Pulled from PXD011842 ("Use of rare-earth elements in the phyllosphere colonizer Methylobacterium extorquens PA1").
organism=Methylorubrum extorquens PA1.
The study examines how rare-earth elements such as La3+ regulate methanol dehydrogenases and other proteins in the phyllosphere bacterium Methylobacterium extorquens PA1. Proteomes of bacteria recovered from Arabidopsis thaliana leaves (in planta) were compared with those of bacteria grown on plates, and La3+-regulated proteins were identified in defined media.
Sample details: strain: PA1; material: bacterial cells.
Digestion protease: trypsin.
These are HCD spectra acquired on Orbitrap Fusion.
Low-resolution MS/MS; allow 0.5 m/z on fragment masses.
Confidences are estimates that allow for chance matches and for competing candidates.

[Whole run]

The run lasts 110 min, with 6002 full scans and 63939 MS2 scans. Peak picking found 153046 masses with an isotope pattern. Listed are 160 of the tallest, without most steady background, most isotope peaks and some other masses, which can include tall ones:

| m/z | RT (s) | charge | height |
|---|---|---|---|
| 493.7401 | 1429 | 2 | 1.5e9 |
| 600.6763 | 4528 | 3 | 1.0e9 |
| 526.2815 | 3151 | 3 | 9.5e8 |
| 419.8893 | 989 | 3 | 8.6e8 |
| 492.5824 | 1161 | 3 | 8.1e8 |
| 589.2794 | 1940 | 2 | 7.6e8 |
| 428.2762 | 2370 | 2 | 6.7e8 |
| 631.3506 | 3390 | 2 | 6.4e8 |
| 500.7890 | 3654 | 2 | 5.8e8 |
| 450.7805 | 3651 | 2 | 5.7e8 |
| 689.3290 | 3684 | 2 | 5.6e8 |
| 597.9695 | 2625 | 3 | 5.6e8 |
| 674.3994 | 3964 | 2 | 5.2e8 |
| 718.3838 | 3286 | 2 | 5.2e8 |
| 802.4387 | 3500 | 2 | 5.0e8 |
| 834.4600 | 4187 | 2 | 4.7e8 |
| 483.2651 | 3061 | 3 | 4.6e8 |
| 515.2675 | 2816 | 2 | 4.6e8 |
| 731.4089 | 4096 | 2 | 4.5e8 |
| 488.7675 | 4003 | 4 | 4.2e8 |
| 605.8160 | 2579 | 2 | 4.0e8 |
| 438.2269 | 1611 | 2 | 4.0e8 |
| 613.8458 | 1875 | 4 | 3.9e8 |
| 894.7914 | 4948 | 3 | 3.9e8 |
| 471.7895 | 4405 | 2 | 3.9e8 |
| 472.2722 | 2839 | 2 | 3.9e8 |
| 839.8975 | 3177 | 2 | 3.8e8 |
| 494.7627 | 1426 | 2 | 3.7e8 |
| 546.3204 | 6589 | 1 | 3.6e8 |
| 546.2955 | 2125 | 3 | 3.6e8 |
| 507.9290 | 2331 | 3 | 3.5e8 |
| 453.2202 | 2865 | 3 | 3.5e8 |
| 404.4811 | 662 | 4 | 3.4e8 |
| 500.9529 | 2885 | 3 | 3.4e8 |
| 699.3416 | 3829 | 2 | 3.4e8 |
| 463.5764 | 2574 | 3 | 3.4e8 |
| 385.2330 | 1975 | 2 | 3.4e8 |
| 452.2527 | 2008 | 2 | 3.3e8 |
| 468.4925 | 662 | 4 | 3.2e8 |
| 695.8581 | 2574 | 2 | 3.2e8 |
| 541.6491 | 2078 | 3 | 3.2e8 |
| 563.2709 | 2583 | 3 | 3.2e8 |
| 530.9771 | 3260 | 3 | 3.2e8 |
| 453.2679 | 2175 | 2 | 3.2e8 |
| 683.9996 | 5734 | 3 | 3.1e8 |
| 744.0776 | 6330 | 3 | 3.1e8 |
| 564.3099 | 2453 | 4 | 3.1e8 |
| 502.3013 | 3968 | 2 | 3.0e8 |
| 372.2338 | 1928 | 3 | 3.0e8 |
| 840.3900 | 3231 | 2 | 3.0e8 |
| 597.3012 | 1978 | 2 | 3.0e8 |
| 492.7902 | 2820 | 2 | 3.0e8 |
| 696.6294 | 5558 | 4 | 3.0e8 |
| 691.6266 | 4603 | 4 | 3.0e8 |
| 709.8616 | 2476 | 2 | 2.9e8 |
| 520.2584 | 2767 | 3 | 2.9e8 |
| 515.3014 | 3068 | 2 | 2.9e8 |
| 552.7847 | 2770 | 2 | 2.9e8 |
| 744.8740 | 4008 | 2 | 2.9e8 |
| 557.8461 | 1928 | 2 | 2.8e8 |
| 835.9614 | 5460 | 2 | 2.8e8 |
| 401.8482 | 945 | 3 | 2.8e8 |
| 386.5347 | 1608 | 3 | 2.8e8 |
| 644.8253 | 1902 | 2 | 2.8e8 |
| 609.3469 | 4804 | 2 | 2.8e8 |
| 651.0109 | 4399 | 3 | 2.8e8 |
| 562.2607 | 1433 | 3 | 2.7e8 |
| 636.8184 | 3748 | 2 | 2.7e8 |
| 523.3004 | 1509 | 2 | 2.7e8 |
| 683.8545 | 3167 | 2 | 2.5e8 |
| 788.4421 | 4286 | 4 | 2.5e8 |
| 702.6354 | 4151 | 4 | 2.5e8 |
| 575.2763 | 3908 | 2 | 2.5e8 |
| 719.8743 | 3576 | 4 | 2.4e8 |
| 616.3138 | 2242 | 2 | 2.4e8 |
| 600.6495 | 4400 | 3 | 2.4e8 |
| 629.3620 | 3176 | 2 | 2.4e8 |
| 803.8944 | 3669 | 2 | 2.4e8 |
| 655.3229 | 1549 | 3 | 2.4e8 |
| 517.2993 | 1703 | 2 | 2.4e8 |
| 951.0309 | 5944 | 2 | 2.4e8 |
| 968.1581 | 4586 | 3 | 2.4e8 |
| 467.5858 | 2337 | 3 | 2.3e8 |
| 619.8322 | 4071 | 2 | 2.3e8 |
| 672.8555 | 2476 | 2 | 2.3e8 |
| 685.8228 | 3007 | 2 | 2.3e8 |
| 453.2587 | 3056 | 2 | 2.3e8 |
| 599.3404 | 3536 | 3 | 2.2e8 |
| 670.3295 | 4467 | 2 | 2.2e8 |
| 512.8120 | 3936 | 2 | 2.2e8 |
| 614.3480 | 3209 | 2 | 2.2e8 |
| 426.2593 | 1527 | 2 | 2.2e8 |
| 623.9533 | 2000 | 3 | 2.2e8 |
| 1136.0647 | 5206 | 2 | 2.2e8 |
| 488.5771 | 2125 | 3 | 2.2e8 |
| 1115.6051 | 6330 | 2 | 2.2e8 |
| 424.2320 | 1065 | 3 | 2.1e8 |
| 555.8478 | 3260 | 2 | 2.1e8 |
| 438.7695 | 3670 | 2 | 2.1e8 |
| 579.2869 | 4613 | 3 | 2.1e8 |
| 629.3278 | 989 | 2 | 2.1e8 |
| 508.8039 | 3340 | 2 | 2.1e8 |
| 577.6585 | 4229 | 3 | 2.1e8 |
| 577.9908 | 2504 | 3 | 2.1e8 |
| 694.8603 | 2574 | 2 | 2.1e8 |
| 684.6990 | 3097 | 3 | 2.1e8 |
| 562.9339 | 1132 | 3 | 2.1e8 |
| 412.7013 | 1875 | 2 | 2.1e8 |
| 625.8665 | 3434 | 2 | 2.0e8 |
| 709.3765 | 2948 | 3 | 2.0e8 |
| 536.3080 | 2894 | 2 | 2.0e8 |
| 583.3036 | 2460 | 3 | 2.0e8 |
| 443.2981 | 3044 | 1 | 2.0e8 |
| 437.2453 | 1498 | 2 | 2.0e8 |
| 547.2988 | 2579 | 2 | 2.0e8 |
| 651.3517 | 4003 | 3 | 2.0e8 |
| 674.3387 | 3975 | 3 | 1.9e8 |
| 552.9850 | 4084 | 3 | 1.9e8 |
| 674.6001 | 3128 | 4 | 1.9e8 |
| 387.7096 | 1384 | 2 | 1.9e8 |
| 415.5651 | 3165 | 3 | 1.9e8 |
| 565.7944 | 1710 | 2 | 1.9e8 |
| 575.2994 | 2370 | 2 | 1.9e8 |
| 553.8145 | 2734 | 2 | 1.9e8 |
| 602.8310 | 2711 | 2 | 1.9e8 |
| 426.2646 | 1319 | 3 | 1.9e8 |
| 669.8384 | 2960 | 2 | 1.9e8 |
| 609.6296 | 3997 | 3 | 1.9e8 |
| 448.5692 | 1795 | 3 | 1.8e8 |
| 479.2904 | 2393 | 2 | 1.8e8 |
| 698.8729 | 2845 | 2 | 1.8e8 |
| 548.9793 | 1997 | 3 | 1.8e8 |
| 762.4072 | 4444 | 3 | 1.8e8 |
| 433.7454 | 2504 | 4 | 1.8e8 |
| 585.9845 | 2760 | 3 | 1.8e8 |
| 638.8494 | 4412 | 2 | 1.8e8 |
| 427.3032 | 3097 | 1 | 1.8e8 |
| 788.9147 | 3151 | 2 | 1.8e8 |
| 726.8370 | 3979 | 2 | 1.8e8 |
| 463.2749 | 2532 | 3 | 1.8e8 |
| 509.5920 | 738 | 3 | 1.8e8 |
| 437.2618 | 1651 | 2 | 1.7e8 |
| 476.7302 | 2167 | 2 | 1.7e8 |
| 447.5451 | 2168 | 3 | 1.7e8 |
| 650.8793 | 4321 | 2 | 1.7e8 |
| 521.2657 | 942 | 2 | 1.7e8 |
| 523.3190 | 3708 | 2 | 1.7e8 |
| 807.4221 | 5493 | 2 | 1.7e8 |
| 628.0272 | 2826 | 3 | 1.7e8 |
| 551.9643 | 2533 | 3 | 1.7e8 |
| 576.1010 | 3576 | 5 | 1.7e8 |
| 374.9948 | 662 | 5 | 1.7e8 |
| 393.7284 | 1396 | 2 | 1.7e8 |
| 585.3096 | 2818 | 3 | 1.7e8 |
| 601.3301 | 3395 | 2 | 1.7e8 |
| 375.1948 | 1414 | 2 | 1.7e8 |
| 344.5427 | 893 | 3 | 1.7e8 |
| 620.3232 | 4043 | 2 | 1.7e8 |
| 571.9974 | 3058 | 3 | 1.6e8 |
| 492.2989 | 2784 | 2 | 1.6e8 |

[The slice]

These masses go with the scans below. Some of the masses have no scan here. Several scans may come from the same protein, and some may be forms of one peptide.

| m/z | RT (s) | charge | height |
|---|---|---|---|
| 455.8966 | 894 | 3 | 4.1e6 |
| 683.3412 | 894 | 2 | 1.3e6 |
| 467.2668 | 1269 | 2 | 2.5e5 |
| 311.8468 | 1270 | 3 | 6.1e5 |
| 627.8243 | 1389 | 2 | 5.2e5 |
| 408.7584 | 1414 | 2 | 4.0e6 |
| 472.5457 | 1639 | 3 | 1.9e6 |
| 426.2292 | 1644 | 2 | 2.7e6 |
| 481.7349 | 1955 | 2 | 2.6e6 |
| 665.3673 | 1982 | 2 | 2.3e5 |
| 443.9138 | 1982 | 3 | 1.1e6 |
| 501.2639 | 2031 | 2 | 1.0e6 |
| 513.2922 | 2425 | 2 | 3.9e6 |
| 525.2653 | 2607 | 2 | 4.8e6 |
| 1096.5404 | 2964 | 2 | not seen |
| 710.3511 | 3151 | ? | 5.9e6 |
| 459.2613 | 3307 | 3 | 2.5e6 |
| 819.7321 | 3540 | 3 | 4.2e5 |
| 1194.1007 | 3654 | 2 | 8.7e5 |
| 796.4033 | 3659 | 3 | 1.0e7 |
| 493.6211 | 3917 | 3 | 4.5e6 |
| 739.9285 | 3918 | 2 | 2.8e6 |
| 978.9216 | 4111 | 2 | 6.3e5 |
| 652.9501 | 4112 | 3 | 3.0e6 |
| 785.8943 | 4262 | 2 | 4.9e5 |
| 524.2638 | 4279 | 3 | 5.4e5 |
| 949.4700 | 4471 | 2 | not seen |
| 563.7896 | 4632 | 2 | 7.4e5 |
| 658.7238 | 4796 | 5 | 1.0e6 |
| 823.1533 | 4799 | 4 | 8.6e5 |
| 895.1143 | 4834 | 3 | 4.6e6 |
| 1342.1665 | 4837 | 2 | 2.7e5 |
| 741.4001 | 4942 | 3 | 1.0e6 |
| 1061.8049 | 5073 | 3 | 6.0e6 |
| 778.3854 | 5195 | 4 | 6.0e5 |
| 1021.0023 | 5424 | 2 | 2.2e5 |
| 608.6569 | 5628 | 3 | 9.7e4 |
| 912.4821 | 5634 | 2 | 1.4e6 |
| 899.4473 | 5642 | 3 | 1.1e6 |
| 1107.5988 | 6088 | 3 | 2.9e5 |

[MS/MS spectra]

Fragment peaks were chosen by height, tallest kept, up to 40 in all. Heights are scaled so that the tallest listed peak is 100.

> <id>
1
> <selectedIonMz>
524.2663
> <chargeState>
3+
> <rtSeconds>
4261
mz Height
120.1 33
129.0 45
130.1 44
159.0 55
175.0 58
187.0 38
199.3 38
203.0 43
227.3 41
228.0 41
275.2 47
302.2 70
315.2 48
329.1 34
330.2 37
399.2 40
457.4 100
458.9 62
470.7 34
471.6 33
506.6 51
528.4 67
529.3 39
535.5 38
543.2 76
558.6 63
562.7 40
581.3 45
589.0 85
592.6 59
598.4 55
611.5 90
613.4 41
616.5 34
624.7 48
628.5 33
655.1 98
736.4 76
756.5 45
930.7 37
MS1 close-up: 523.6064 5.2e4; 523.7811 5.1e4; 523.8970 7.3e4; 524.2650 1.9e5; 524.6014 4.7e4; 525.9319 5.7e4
Candidates:
#1 GAAQVMAWDLAQGPR 99%
Matched peaks: {"b2": 129.0, "imm(W)": 159.0, "y1": 175.0, "b7++": 315.2, "y3": 329.1, "y4": 457.4, "y5": 528.4, "y7": 756.5}

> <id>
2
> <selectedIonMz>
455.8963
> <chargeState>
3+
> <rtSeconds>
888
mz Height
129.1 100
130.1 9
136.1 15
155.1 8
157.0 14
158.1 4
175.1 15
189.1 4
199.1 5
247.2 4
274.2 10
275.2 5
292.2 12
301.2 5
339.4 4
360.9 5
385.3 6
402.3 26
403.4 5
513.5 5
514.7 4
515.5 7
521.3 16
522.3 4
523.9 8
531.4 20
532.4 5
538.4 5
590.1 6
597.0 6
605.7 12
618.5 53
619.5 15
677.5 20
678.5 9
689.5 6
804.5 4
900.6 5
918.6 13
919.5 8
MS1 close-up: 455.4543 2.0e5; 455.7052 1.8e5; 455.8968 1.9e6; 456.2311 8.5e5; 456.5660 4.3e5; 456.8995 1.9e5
Candidates:
#1 GVYKNDASEQVR 99%
Matched peaks: {"a2": 129.1, "imm(Y)": 136.1, "b2 or y1-H2O": 157.0, "y1": 175.1, "y2": 274.2, "a3": 292.2, "b6++": 339.4, "y3-NH3": 385.3, "y3": 402.3, "y3 isotope": 403.4, "y4-H2O": 513.5, "y9++": 523.9, "y4": 531.4, "y4 isotope": 532.4, "y10++": 605.7, "y5": 618.5, "y5 isotope": 619.5, "b6": 677.5, "b6 isotope": 678.5, "y6": 689.5, "y7": 804.5, "y8-H2O": 900.6, "y8": 918.6, "y8 isotope": 919.5}

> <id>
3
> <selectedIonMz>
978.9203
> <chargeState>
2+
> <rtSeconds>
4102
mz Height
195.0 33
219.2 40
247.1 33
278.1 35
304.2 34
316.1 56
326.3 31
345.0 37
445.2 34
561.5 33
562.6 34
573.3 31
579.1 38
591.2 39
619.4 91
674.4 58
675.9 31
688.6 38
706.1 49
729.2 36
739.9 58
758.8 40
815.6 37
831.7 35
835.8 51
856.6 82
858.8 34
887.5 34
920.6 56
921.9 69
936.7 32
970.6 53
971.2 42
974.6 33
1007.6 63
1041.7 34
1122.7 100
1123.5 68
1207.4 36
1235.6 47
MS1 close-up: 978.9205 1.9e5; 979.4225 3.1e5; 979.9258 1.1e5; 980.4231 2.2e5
Candidates:
#1 DMSEQMLDSMDIEKER 99%
Matched peaks: {"a2": 219.2, "b2": 247.1, "y2": 304.2, "b3-H2O": 316.1, "b4-H2O": 445.2, "y4": 561.5, "b5-H2O": 573.3, "b5": 591.2, "y5": 674.4, "y7": 920.6, "y8": 1007.6, "y9": 1122.7, "y9 isotope": 1123.5, "y10": 1235.6}

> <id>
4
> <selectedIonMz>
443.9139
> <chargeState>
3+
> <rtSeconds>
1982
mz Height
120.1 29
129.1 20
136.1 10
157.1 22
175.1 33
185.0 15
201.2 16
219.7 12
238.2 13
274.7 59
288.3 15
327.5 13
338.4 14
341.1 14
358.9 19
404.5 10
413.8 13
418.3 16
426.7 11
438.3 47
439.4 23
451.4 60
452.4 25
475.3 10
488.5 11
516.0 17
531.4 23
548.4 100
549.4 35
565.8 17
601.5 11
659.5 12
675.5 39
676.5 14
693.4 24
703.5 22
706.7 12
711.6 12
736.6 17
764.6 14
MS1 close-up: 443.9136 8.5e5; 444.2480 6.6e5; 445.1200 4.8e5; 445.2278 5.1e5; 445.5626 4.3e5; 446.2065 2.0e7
Candidates:
#1 EAVRPASAPYLR 99%
Matched peaks: {"imm(Y)": 136.1, "y1": 175.1, "b2": 201.2, "y4++": 274.7, "y2": 288.3, "y3": 451.4, "y3 isotope": 452.4, "y9++": 516.0, "y4-NH3": 531.4, "y4": 548.4, "y4 isotope": 549.4, "b7": 711.6}

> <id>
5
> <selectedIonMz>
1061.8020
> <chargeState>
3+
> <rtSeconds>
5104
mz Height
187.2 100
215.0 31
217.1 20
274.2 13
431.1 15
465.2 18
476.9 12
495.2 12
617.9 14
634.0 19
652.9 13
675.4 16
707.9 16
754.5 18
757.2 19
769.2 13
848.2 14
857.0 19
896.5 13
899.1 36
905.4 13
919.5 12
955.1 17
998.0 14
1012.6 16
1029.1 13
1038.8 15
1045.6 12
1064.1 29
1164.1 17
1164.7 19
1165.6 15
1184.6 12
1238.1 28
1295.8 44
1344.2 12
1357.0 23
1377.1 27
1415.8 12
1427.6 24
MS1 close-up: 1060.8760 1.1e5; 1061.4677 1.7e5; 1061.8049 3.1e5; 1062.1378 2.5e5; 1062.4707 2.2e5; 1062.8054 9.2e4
Candidates: no peptide assigned

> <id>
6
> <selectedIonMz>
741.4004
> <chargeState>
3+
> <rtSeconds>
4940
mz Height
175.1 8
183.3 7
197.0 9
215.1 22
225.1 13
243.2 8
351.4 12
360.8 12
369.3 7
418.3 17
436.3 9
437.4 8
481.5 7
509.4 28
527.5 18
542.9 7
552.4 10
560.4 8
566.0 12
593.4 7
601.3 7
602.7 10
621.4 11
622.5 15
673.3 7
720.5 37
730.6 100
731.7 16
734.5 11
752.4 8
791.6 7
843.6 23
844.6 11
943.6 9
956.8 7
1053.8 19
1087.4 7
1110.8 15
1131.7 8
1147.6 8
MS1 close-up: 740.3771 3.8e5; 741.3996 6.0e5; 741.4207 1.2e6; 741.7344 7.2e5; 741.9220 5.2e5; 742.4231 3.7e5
Candidates:
#1 LEREFNLDLISTAPSVVYR 99%
Matched peaks: {"y1": 175.1, "b2": 243.2, "y6++": 360.8, "y9-H2O++": 481.5, "b8++": 509.4, "b9++": 566.0, "b10++": 622.5, "y6": 720.5, "b13++": 752.4, "y7": 791.6}

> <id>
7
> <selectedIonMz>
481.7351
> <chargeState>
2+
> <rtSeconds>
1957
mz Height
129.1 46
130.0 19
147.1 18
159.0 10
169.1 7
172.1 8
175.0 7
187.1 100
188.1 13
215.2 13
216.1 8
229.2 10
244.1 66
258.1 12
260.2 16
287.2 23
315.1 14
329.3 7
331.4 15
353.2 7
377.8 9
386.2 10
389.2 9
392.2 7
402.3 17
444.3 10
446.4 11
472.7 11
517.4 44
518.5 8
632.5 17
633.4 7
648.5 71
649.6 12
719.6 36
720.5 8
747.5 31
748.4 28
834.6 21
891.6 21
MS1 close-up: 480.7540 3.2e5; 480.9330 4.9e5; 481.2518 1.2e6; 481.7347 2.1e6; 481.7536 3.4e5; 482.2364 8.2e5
Candidates:
#1 AGDAMDAALK 99%
Matched peaks: {"b2": 129.1, "y1": 147.1, "b3": 244.1, "y2": 260.2, "a4": 287.2, "b4": 315.1, "y3": 331.4, "y4": 402.3, "b5 or y9++": 446.4, "precursor-H2O++": 472.7, "y5": 517.4, "y5 isotope": 518.5, "b7": 632.5, "b7 isotope": 633.4, "y6": 648.5, "y6 isotope": 649.6, "y7": 719.6, "y7 isotope": 720.5, "y8": 834.6, "y9": 891.6}

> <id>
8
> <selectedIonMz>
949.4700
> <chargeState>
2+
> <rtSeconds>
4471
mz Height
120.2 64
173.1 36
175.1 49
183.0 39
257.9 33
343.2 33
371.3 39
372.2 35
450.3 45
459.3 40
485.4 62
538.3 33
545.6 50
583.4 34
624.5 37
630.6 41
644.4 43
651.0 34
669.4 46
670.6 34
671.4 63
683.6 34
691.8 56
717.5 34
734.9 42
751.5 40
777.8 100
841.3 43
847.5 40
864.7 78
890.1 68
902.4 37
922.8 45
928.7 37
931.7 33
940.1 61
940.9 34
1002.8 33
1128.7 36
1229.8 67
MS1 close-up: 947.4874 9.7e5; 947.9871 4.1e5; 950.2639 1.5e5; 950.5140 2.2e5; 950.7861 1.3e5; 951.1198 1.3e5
Candidates:
#1 SPDANALTASVQTGGFSFK 90%
Matched peaks: {"imm(F)": 120.2, "b4": 371.3, "b5": 485.4, "b6-H2O": 538.3, "b7": 669.4, "b9": 841.3, "b10": 928.7, "y11": 1128.7, "y12": 1229.8}

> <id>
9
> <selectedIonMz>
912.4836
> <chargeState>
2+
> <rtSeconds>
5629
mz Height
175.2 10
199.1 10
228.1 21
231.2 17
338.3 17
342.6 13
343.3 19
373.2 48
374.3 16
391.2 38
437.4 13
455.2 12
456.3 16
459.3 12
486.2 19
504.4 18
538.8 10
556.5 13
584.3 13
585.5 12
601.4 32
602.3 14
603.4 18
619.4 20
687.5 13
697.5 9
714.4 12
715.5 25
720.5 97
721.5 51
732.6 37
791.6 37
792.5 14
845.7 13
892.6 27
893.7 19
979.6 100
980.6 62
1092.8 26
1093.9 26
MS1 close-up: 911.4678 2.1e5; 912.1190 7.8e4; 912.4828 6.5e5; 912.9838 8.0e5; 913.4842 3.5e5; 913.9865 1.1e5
Relative to scan 6, this peptide measures about 398.23 Da lighter. Shared peaks include that scan's y1, y6 and y7.
Candidates:
#1 EFNLDLISTAPSVVYR 99%
Matched peaks: {"y1": 175.2, "y2": 338.3, "b3": 391.2, "y3": 437.4, "b4": 504.4, "b5-H2O": 601.4, "b5": 619.4, "b6-NH3": 715.5, "y6": 720.5, "y6 isotope": 721.5, "b6": 732.6, "y7": 791.6, "y7 isotope": 792.5, "b7": 845.7, "y8": 892.6, "y8 isotope": 893.7, "y9": 979.6, "y9 isotope": 980.6, "y10": 1092.8}

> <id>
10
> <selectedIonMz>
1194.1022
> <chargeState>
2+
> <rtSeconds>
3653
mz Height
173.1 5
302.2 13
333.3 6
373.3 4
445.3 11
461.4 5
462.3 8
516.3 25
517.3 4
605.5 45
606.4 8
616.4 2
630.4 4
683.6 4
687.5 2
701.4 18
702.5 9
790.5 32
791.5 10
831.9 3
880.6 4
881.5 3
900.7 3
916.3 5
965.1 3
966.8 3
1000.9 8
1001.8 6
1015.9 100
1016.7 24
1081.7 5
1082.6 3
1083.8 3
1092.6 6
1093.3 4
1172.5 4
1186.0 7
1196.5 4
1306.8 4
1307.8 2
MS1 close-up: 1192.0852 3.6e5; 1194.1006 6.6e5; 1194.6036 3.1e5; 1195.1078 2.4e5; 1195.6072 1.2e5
Candidates:
#1 GANDPGRPDITPDIAPLPESAQR 90%
Matched peaks: {"y4": 461.4, "y6": 687.5, "b14-H2O++": 701.4, "y19++": 1015.9, "y10": 1081.7, "y10 isotope": 1082.6, "b13": 1306.8, "b13 isotope": 1307.8}

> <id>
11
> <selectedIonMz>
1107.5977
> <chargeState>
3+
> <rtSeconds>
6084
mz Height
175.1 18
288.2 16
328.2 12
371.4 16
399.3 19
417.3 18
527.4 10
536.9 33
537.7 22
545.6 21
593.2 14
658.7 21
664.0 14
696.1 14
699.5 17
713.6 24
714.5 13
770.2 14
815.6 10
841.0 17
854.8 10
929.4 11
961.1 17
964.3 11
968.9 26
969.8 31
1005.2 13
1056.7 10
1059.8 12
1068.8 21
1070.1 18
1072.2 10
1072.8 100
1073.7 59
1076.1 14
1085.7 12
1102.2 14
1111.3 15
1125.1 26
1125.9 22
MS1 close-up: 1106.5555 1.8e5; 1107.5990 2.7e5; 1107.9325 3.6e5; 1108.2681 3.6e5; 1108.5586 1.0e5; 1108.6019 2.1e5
Candidates:
#1 SGAGGLPRPGYLEAVLAAGQAAQLPGPYLQEIR 90%
Matched peaks: {"y1": 175.1, "y2": 288.2, "y3-H2O": 399.3, "y3": 417.3, "y4-H2O": 527.4, "y9++": 536.9, "y4": 545.6, "y5": 658.7, "b14++": 664.0, "b15++": 713.6, "b16++": 770.2, "b18++": 841.0, "b23-H2O++ or y31+++": 1059.8, "b23++": 1068.8, "y9": 1072.8, "y9 isotope": 1073.7, "b24++": 1125.1}

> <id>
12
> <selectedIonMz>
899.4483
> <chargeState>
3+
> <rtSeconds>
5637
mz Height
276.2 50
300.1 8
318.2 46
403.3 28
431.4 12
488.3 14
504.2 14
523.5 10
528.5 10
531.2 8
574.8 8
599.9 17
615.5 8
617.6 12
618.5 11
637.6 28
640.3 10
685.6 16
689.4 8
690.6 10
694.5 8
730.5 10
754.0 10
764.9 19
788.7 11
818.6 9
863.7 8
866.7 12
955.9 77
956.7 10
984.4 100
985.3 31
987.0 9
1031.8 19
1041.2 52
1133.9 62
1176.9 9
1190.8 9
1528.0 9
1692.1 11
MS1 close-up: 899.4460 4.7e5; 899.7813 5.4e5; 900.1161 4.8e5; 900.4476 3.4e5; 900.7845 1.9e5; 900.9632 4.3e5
Candidates:
#1 MADIGELGPGEVGFFTGSIKEVADTR 90%
Matched peaks: {"y2": 276.2, "b3-H2O": 300.1, "b3": 318.2, "a4": 403.3, "b4": 431.4, "b5": 488.3, "y18+++": 637.6, "y6": 690.6, "b7": 730.5, "y14++": 764.9, "y7": 818.6, "y18++": 955.9, "y19++": 984.4, "y20-H2O++": 1031.8, "y22++": 1133.9, "y11": 1176.9, "y14": 1528.0}

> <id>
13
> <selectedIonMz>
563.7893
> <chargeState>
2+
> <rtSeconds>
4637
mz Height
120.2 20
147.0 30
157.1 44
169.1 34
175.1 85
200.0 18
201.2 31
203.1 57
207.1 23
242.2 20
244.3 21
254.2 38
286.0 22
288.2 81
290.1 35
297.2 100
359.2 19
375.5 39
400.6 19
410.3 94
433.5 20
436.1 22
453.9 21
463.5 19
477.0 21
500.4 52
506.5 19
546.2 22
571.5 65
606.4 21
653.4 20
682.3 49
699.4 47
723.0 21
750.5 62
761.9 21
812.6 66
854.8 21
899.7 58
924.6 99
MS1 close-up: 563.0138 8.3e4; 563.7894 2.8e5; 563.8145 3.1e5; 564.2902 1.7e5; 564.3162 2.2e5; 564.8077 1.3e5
Candidates:
#1 MASSPFAFLR 99%
Matched peaks: {"imm(F)": 120.2, "y1-H2O": 157.1, "y1 or a2": 175.1, "b2": 203.1, "y2": 288.2, "b3": 290.1, "b4-H2O": 359.2, "y8-H2O++": 453.9, "y4": 506.5, "y5": 653.4, "y6": 750.5, "y8": 924.6}

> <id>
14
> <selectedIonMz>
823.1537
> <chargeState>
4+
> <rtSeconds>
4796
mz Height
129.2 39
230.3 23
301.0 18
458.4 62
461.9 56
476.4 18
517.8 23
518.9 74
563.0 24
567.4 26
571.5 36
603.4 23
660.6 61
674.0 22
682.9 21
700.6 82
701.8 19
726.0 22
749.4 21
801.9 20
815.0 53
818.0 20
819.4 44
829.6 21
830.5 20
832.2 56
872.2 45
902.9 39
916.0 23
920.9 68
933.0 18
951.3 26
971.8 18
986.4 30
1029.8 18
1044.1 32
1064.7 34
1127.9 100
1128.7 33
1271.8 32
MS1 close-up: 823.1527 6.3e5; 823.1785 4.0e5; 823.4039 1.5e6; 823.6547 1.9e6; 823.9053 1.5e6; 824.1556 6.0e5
Candidates:
#1 DGELKELHNPADMPDPMKIETVEEPWIR 90%
Matched peaks: {"b8++": 461.9, "b9++": 518.9, "b10++": 567.4, "y4": 571.5, "b12++": 660.6, "b18+++": 674.0, "y5": 700.6, "b13++": 726.0, "y6": 829.6, "b15++": 832.2, "y14++": 872.2, "y15++": 920.9, "y16++": 986.4, "y8": 1029.8, "y19++": 1127.9, "y10": 1271.8}

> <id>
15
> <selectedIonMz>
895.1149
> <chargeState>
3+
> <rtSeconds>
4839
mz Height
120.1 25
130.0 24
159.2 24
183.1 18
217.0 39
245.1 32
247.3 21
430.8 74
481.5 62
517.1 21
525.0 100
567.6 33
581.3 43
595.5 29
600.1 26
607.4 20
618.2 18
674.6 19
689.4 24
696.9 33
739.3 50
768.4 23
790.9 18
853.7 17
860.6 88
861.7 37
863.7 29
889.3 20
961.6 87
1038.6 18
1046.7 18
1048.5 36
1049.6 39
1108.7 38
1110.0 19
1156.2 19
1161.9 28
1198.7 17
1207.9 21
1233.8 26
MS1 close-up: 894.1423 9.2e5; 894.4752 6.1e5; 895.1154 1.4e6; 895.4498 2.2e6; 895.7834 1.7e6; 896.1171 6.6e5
Candidates:
#1 WAIHPSQIDLANEVFTPSEAEVTK isolated at M+1 85%
#2 none of these 15%
Matched peaks: {"imm(F)": 120.1, "imm(W)": 159.2, "y8++": 430.8, "y9++": 481.5, "b9++": 525.0, "b10++": 581.3, "y8": 860.6, "y9": 961.6, "b9": 1048.5, "y10": 1108.7, "b10": 1161.9, "y11": 1207.9}

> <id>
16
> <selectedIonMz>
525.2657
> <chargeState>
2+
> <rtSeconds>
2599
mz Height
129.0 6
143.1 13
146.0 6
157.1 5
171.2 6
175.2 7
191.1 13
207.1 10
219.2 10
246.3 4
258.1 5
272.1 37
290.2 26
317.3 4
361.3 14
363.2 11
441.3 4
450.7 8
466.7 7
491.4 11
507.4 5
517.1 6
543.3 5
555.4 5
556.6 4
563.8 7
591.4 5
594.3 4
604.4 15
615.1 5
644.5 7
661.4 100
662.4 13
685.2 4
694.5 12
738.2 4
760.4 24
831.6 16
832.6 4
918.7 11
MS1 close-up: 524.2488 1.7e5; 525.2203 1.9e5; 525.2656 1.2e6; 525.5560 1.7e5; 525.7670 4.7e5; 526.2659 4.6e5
Candidates:
#1 MSAVGLQGMR 99%
Matched peaks: {"y1": 175.2, "a2": 191.1, "b2": 219.2, "b3-H2O": 272.1, "b3": 290.2, "a4": 361.3, "y3": 363.2, "y4": 491.4, "y5": 604.4, "y6-NH3": 644.5, "y6": 661.4, "y6 isotope": 662.4, "y7": 760.4, "y8": 831.6, "y8 isotope": 832.6, "y9": 918.7}

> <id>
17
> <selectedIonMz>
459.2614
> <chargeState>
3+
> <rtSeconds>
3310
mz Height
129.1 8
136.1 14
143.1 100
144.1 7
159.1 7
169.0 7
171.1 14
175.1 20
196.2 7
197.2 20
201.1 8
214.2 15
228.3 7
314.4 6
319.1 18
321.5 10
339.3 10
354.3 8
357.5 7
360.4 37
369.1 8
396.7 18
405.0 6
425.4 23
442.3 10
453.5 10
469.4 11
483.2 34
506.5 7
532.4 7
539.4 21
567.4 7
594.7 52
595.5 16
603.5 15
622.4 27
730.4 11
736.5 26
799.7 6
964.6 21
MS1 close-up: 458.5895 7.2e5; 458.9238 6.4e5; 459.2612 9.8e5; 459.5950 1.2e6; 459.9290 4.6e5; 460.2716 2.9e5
Candidates:
#1 GIQIDLNYVGKR 99%
Matched peaks: {"imm(Y)": 136.1, "a2": 143.1, "b2": 171.1, "y1": 175.1, "y3": 360.4, "y6++ or b7-H2O++": 369.1, "y7++": 425.4, "y4-NH3": 442.3, "precursor-H2O+++": 453.5, "y8++": 483.2, "y9++": 539.4, "y10++": 603.5, "y5": 622.4, "y6": 736.5, "y8": 964.6}

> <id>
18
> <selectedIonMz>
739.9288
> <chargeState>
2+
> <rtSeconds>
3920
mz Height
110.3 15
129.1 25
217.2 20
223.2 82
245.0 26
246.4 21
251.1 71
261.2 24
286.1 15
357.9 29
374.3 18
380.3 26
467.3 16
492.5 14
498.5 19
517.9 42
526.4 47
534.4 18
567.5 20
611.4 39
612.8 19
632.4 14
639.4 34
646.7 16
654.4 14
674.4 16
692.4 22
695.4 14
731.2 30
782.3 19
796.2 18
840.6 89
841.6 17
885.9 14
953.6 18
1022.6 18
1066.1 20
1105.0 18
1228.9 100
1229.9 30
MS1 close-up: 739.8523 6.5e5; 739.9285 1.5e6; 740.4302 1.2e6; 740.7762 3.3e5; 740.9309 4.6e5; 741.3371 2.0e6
Candidates:
#1 HLFQIPVQAAIGGK 90%
Matched peaks: {"y1-H2O": 129.1, "a2": 223.2, "b2": 251.1, "y3": 261.2, "y4": 374.3, "b3-H2O": 380.3, "a4 or y6-H2O": 498.5, "b9++": 517.9, "b4": 526.4, "a5": 611.4, "b5": 639.4, "precursor-H2O++": 731.2, "y9": 840.6, "y9 isotope": 841.6, "y10": 953.6, "y12": 1228.9, "y12 isotope": 1229.9}

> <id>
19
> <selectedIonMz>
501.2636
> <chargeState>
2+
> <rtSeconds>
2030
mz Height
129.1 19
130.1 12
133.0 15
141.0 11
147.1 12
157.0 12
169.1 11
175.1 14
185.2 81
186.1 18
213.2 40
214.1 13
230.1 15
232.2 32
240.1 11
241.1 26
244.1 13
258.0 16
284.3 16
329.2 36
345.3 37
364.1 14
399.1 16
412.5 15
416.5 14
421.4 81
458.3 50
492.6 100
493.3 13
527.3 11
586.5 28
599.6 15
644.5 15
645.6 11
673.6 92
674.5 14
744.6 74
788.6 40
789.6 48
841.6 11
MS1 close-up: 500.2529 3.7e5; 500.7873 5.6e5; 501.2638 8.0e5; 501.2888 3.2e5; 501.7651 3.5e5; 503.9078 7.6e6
Candidates:
#1 C(cam)PASQLIGR 99%
Matched peaks: {"a1": 133.0, "y1": 175.1, "a2 or y4++": 230.1, "y2": 232.2, "b2-H2O": 240.1, "b2": 258.0, "b3": 329.2, "y3": 345.3, "y8++": 421.4, "y4": 458.3, "precursor-H2O++": 492.6, "b5-NH3": 527.3, "y5": 586.5, "y6": 673.6, "y6 isotope": 674.5, "y7": 744.6, "y8": 841.6}

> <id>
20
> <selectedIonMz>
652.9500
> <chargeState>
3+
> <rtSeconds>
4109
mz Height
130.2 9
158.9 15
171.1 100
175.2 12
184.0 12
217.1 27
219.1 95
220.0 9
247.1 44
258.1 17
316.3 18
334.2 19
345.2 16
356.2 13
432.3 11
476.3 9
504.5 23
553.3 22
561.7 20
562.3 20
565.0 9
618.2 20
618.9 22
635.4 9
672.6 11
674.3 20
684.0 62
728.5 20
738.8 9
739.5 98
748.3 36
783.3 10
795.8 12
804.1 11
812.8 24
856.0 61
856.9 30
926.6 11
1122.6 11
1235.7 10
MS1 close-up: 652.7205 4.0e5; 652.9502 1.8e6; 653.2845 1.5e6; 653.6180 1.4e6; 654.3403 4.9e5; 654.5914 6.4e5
Same neutral mass as scan 3, at another charge and at about the same time. The peaks in common include that scan's b2, y5, y9 and y10.
Candidates:
#1 DMSEQMLDSMDIEKER 99%
Matched peaks: {"y1": 175.2, "a2": 219.1, "b2": 247.1, "b3": 334.2, "y3": 432.3, "y8++": 504.5, "y9++": 561.7, "y10++": 618.2, "y5": 674.3, "y11++": 684.0, "y12++": 748.3, "y13++": 812.8, "y14++": 856.0, "y9": 1122.6, "y10": 1235.7}

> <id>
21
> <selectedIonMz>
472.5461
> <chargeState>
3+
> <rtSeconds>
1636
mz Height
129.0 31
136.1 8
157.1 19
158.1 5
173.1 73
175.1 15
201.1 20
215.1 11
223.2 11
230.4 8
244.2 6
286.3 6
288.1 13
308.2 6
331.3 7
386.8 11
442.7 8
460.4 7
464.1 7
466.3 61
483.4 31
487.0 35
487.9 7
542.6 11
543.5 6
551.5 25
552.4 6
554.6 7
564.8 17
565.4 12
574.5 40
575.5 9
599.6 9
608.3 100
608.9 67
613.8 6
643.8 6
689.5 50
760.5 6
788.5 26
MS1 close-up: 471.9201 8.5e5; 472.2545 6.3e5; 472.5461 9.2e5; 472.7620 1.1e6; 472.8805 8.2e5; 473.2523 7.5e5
Candidates:
#1 SLSYGMSDDERR 99%
Matched peaks: {"imm(Y)": 136.1, "y1-H2O": 157.1, "a2": 173.1, "y1": 175.1, "b2": 201.1, "b3": 288.1, "y2": 331.3, "y3": 460.4, "y8++": 483.4, "y9++": 564.8, "y10++": 608.3}

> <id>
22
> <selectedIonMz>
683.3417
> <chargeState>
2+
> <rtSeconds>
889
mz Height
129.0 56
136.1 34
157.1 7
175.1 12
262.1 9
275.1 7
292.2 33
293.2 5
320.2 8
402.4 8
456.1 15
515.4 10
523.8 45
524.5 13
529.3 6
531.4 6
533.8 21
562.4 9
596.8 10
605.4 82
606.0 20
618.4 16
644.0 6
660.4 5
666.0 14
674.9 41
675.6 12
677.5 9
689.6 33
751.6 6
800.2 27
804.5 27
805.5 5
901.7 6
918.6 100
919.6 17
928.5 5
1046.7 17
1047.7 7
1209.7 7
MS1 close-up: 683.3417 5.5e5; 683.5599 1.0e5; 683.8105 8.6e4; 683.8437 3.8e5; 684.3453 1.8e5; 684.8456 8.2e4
The same neutral mass as scan 2, at another charge and at about the same time. The peaks in common include that scan's y3, y4, y5, y6, y7, y8, y9++ and y10++.
Candidates:
#1 GVYKNDASEQVR 99%
Matched peaks: {"imm(Y)": 136.1, "y1": 175.1, "a3": 292.2, "b3": 320.2, "y3": 402.4, "y9++": 523.8, "y4": 531.4, "b5": 562.4, "y10++": 605.4, "y5": 618.4, "b6-NH3": 660.4, "b6": 677.5, "y6": 689.6, "y7": 804.5, "y7 isotope": 805.5, "y8-NH3": 901.7, "y8": 918.6, "y8 isotope": 919.6, "y9": 1046.7, "y9 isotope": 1047.7, "y10": 1209.7}

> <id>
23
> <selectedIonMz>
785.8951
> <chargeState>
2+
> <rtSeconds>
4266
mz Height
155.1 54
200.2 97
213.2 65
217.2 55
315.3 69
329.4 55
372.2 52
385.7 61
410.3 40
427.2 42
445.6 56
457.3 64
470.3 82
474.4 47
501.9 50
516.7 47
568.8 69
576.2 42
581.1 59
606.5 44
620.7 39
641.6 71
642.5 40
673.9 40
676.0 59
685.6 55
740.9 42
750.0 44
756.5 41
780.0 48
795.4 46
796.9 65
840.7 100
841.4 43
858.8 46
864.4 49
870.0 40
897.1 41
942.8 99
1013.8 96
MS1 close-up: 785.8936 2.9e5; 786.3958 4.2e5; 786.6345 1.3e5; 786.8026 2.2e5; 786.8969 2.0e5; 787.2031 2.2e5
The same neutral mass as scan 1, at another charge and at about the same time. Shared peaks include scan 1's y3, y4 and y7.
Candidates:
#1 GAAQVMAWDLAQGPR 99%
Matched peaks: {"b3": 200.2, "y3": 329.4, "b5": 427.2, "y4": 457.3, "y6": 641.6, "y7": 756.5, "y8": 942.8, "y9": 1013.8}

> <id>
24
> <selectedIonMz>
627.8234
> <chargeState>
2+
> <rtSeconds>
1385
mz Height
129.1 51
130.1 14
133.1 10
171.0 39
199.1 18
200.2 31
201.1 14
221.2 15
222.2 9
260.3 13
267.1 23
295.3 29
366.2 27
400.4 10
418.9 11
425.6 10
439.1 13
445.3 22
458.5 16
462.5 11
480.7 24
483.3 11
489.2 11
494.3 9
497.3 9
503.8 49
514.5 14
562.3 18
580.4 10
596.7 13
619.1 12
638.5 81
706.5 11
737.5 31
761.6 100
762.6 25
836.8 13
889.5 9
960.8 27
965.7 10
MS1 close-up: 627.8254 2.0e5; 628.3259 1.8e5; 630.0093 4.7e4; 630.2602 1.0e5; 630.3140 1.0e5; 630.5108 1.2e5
Candidates:
#1 MYAKPDSTTLK 99%
Matched peaks: {"y1-H2O": 129.1, "y2": 260.3, "b2": 295.3, "b3": 366.2, "y8++ or y4-NH3": 445.3, "y4": 462.5, "b4": 494.3, "precursor-H2O++": 619.1, "b6": 706.5, "y7": 761.6, "y7 isotope": 762.6, "y8": 889.5, "y9": 960.8}

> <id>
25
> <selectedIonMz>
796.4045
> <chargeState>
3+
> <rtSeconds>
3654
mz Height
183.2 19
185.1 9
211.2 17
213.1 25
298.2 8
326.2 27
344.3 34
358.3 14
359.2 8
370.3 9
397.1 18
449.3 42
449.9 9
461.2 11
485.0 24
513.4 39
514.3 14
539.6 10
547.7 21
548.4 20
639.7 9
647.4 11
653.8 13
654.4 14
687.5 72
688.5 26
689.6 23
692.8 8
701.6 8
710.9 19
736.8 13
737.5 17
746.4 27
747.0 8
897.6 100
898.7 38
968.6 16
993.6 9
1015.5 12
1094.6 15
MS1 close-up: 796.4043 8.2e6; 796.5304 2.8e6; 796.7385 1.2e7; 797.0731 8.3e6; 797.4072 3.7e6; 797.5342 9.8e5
Candidates:
#1 GANDPGRPDITPDIAPLPESAQR 90%
Matched peaks: {"y6++": 344.3, "b4": 358.3, "y8++": 449.3, "y9++": 485.0, "y12++": 647.4, "b13++": 653.8, "y6": 687.5, "y6 isotope": 688.5, "b14-H2O++": 701.6, "b15++ or y14-NH3++": 746.4, "y8": 897.6, "y8 isotope": 898.7, "y9": 968.6, "b10": 993.6, "y19++": 1015.5, "b11": 1094.6}

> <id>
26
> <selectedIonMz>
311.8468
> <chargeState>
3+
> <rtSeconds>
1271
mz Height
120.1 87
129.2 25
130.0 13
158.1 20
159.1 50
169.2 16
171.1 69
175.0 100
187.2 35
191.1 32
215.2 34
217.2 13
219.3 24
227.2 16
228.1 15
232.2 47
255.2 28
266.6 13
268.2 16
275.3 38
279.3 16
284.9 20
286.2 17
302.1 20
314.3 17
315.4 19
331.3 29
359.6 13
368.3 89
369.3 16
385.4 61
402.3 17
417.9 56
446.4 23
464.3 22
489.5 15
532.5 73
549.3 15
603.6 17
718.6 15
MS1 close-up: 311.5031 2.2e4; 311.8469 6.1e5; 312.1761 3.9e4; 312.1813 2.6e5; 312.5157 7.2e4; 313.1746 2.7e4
Candidates:
#1 VVDAFARR 99%
Matched peaks: {"imm(F)": 120.1, "a2": 171.1, "y1": 175.0, "y4++": 275.3, "y7+++": 279.3, "a3": 286.2, "b3": 314.3, "y2": 331.3, "y6++": 368.3, "b4": 385.4, "y3": 402.3, "y7++": 417.9, "b5": 532.5, "y4": 549.3, "b6 or y5-NH3": 603.6}

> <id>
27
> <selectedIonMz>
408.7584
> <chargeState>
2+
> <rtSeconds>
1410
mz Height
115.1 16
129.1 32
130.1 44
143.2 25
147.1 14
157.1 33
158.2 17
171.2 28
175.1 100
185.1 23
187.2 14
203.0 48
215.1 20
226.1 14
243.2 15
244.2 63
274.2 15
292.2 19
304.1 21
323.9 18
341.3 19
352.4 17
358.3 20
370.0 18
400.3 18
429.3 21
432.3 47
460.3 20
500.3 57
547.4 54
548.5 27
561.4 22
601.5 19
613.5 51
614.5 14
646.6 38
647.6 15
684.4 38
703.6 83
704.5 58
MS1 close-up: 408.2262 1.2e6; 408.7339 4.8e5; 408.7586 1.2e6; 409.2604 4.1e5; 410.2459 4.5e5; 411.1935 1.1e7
Candidates:
#1 IGVFRPK 95%
Matched peaks: {"y1-H2O": 129.1, "a2": 143.2, "y1": 147.1, "b2": 171.2, "y2": 244.2, "y4++": 274.2, "y5++": 323.9, "y6++": 352.4, "y4": 547.4, "y5": 646.6, "y5 isotope": 647.6, "y6": 703.6}

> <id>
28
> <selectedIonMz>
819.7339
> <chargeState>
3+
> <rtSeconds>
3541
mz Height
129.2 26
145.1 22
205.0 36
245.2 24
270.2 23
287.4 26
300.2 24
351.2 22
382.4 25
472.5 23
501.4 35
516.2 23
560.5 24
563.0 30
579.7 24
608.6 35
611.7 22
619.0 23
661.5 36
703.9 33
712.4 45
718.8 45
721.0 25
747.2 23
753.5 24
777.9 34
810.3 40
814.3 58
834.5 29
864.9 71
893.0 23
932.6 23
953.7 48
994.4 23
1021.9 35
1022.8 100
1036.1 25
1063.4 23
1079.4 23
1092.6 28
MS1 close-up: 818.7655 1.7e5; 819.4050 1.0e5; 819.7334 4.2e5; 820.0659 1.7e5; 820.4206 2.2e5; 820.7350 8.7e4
Candidates:
#1 DAIIGHRPTWSMGMNAAAATAEGK isolated at M+1 50%
#2 none of these 50%
Matched peaks: {"y1-H2O": 129.2, "b3": 300.2, "b7++": 382.4, "b14++": 777.9, "b15++": 834.5, "y19++": 994.4, "y20++": 1022.8, "y21++": 1079.4}

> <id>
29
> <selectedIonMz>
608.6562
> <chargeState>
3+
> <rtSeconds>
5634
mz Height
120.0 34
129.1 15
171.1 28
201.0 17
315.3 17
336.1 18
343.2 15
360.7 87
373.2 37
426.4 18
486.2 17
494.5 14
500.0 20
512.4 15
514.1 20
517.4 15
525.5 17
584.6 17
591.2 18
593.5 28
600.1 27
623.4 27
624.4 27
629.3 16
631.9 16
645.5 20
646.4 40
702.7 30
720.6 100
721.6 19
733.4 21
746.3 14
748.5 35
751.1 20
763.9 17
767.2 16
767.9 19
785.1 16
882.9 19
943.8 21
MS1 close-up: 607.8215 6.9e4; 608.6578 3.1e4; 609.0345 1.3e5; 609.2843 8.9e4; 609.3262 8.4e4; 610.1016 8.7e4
Candidates:
#1 EFNLDLISTAPSVVYR 60%
#2 none of these 40%
Matched peaks: {"imm(F)": 120.0, "y6++": 360.7, "b3-H2O": 373.2, "b4-H2O": 486.2, "b9++": 517.4, "y5": 623.4, "y6": 720.6, "y6 isotope": 721.6}

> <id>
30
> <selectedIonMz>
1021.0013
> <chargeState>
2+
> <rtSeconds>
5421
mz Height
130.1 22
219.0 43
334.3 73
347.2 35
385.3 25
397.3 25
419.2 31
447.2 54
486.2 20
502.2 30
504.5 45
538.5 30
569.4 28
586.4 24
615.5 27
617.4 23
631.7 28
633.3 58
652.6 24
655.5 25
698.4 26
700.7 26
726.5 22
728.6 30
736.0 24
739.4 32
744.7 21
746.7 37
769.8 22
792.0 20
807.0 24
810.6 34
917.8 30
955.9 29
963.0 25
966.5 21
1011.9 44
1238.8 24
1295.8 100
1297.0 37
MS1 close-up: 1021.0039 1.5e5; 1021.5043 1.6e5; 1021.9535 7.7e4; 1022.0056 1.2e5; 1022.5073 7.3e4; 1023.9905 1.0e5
Candidates:
#1 M(ox)ADIGELGPGEVGFFTGSIK 99%
Matched peaks: {"y1-NH3": 130.1, "b2": 219.0, "b3": 334.3, "y3": 347.2, "a4": 419.2, "b4": 447.2, "b5-H2O": 486.2, "b5": 504.5, "b6-H2O": 615.5, "b6": 633.3, "y6": 652.6, "b7-H2O": 728.6, "b7": 746.7, "y15++": 769.8, "y9": 955.9, "precursor-H2O++": 1011.9, "y12": 1238.8, "y13": 1295.8, "y13 isotope": 1297.0}

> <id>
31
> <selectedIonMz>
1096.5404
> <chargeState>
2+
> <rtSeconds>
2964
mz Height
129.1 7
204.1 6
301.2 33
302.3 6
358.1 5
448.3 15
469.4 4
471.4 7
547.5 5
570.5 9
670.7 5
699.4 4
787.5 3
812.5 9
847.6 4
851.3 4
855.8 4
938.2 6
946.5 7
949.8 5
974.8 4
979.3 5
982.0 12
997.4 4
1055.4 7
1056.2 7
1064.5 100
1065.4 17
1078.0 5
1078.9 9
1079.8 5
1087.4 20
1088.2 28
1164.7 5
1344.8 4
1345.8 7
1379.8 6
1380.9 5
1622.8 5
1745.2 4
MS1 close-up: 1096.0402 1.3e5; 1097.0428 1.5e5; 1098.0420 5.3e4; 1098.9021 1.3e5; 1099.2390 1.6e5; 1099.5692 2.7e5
Candidates: no confident match

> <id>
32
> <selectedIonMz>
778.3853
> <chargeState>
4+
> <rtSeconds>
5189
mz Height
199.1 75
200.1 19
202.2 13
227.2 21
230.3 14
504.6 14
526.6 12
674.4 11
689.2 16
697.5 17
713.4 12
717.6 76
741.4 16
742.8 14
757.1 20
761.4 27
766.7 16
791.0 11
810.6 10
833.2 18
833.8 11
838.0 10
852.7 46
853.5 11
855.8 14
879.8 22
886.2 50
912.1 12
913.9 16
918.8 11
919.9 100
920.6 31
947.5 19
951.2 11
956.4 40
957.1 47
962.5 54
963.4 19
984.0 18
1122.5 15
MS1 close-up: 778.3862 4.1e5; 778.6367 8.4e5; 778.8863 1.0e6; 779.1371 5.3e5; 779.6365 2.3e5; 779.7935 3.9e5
Against scan 20, this peptide measures about 1153.68 Da heavier. Recurring here: scan 20's y5, y9 and y14++.
Candidates:
#1 LIQTTGTVALRDMSEQMLDSMDIEKER 90%
Matched peaks: {"a2": 199.1, "b2": 227.2, "y5": 674.4, "b7-H2O": 697.5, "y18+++": 742.8, "y19+++": 766.7, "y21+++": 833.2, "y14++": 855.8, "y23+++": 886.2, "y24+++": 919.9, "y7": 920.6, "y25+++": 962.5, "y9": 1122.5}

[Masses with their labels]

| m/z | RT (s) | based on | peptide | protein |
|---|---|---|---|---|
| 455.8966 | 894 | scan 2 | GVYKNDASEQVR | folE |
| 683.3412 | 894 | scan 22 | GVYKNDASEQVR | folE |
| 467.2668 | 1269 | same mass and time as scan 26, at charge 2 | VVDAFARR | folE |
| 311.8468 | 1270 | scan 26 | VVDAFARR | folE |
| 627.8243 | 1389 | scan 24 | MYAKPDSTTLK | folE |
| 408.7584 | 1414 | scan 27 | IGVFRPK | lepA |
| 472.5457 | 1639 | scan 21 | SLSYGMSDDERR | folE |
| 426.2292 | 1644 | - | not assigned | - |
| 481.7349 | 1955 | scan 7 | AGDAMDAALK | folE |
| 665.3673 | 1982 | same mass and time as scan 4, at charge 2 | EAVRPASAPYLR | DUF2252 domain-containing protein (A0AAX3WKI8) |
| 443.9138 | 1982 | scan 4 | EAVRPASAPYLR | DUF2252 domain-containing protein (A0AAX3WKI8) |
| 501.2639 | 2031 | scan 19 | C(cam)PASQLIGR | AIG2 family protein (A0A2N9APS2) |
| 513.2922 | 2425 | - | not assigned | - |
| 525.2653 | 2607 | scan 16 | MSAVGLQGMR | folE |
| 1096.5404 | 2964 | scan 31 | not assigned | - |
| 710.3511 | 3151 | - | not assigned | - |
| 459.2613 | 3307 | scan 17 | GIQIDLNYVGKR | lepA |
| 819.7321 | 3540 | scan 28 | DAIIGHRPTWSMGMNAAAATAEGK isolated at M+1 (uncertain) | Putative chaperone protein, DnaJ domain (A0A2N9AP22), if the peptide is right |
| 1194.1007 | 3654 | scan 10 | GANDPGRPDITPDIAPLPESAQR | folE |
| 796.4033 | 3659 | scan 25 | GANDPGRPDITPDIAPLPESAQR | folE |
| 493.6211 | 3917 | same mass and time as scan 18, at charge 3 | HLFQIPVQAAIGGK | lepA |
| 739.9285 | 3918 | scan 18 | HLFQIPVQAAIGGK | lepA |
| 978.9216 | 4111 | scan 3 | DMSEQMLDSMDIEKER | lepA |
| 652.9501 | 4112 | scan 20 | DMSEQMLDSMDIEKER | lepA |
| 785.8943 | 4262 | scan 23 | GAAQVMAWDLAQGPR | DUF2252 domain-containing protein (A0AAX3WKI8) |
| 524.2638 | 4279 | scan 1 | GAAQVMAWDLAQGPR | DUF2252 domain-containing protein (A0AAX3WKI8) |
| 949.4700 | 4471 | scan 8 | SPDANALTASVQTGGFSFK | Putative pilus assembly protein putative (A0A2N9ARQ1) |
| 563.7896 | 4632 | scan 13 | MASSPFAFLR | DUF2252 domain-containing protein (A0AAX3WKI8) |
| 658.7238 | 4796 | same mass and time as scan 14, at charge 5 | DGELKELHNPADMPDPMKIETVEEPWIR | lepA |
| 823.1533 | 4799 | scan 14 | DGELKELHNPADMPDPMKIETVEEPWIR | lepA |
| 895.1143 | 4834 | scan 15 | WAIHPSQIDLANEVFTPSEAEVTK isolated at M+1 | mclA |
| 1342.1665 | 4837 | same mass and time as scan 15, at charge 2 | WAIHPSQIDLANEVFTPSEAEVTK isolated at M+1 | mclA |
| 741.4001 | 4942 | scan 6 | LEREFNLDLISTAPSVVYR | lepA |
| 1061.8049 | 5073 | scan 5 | not assigned | - |
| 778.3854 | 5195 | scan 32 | LIQTTGTVALRDMSEQMLDSMDIEKER | lepA |
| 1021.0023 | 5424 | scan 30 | M(ox)ADIGELGPGEVGFFTGSIK | lepA |
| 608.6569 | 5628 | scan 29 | EFNLDLISTAPSVVYR (uncertain) | lepA, if the peptide is right |
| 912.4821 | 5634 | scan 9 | EFNLDLISTAPSVVYR | lepA |
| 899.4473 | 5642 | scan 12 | MADIGELGPGEVGFFTGSIKEVADTR | lepA |
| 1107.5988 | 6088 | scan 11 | SGAGGLPRPGYLEAVLAAGQAAQLPGPYLQEIR | AIG2 family protein (A0A2N9APS2) |

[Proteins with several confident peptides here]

- Scans 1, 4, 13 and 23: 3 peptides of DUF2252 domain-containing protein (KEC54_06450, A0AAX3WKI8, Methylorubrum extorquens). These scans cover residues 97-121 and 347-358 of its 494 residues.
- Scans 2, 7, 10, 16, 21, 22, 24, 25 and 26: 7 peptides of GTP cyclohydrolase 1 (folE, Q84FV8, Methylorubrum extorquens). These scans cover residues 1-11, 17-71, 187-194 and 248-259 of its 269 residues.
- Scans 3, 6, 9, 12, 14, 17, 18, 20, 27, 30 and 32: 10 peptides of Elongation factor 4 (lepA, B7KR78, Methylorubrum extorquens). These scans cover residues 29-55, 242-274, 360-378, 383-410, 432-443 and 527-540 of its 601 residues. Scan 29 may belong here too.
- Scans 11 and 19: 2 peptides of AIG2 family protein (TK0001_2769, A0A2N9APS2, Methylorubrum extorquens). These scans cover residues 20-28 and 103-135 of its 143 residues.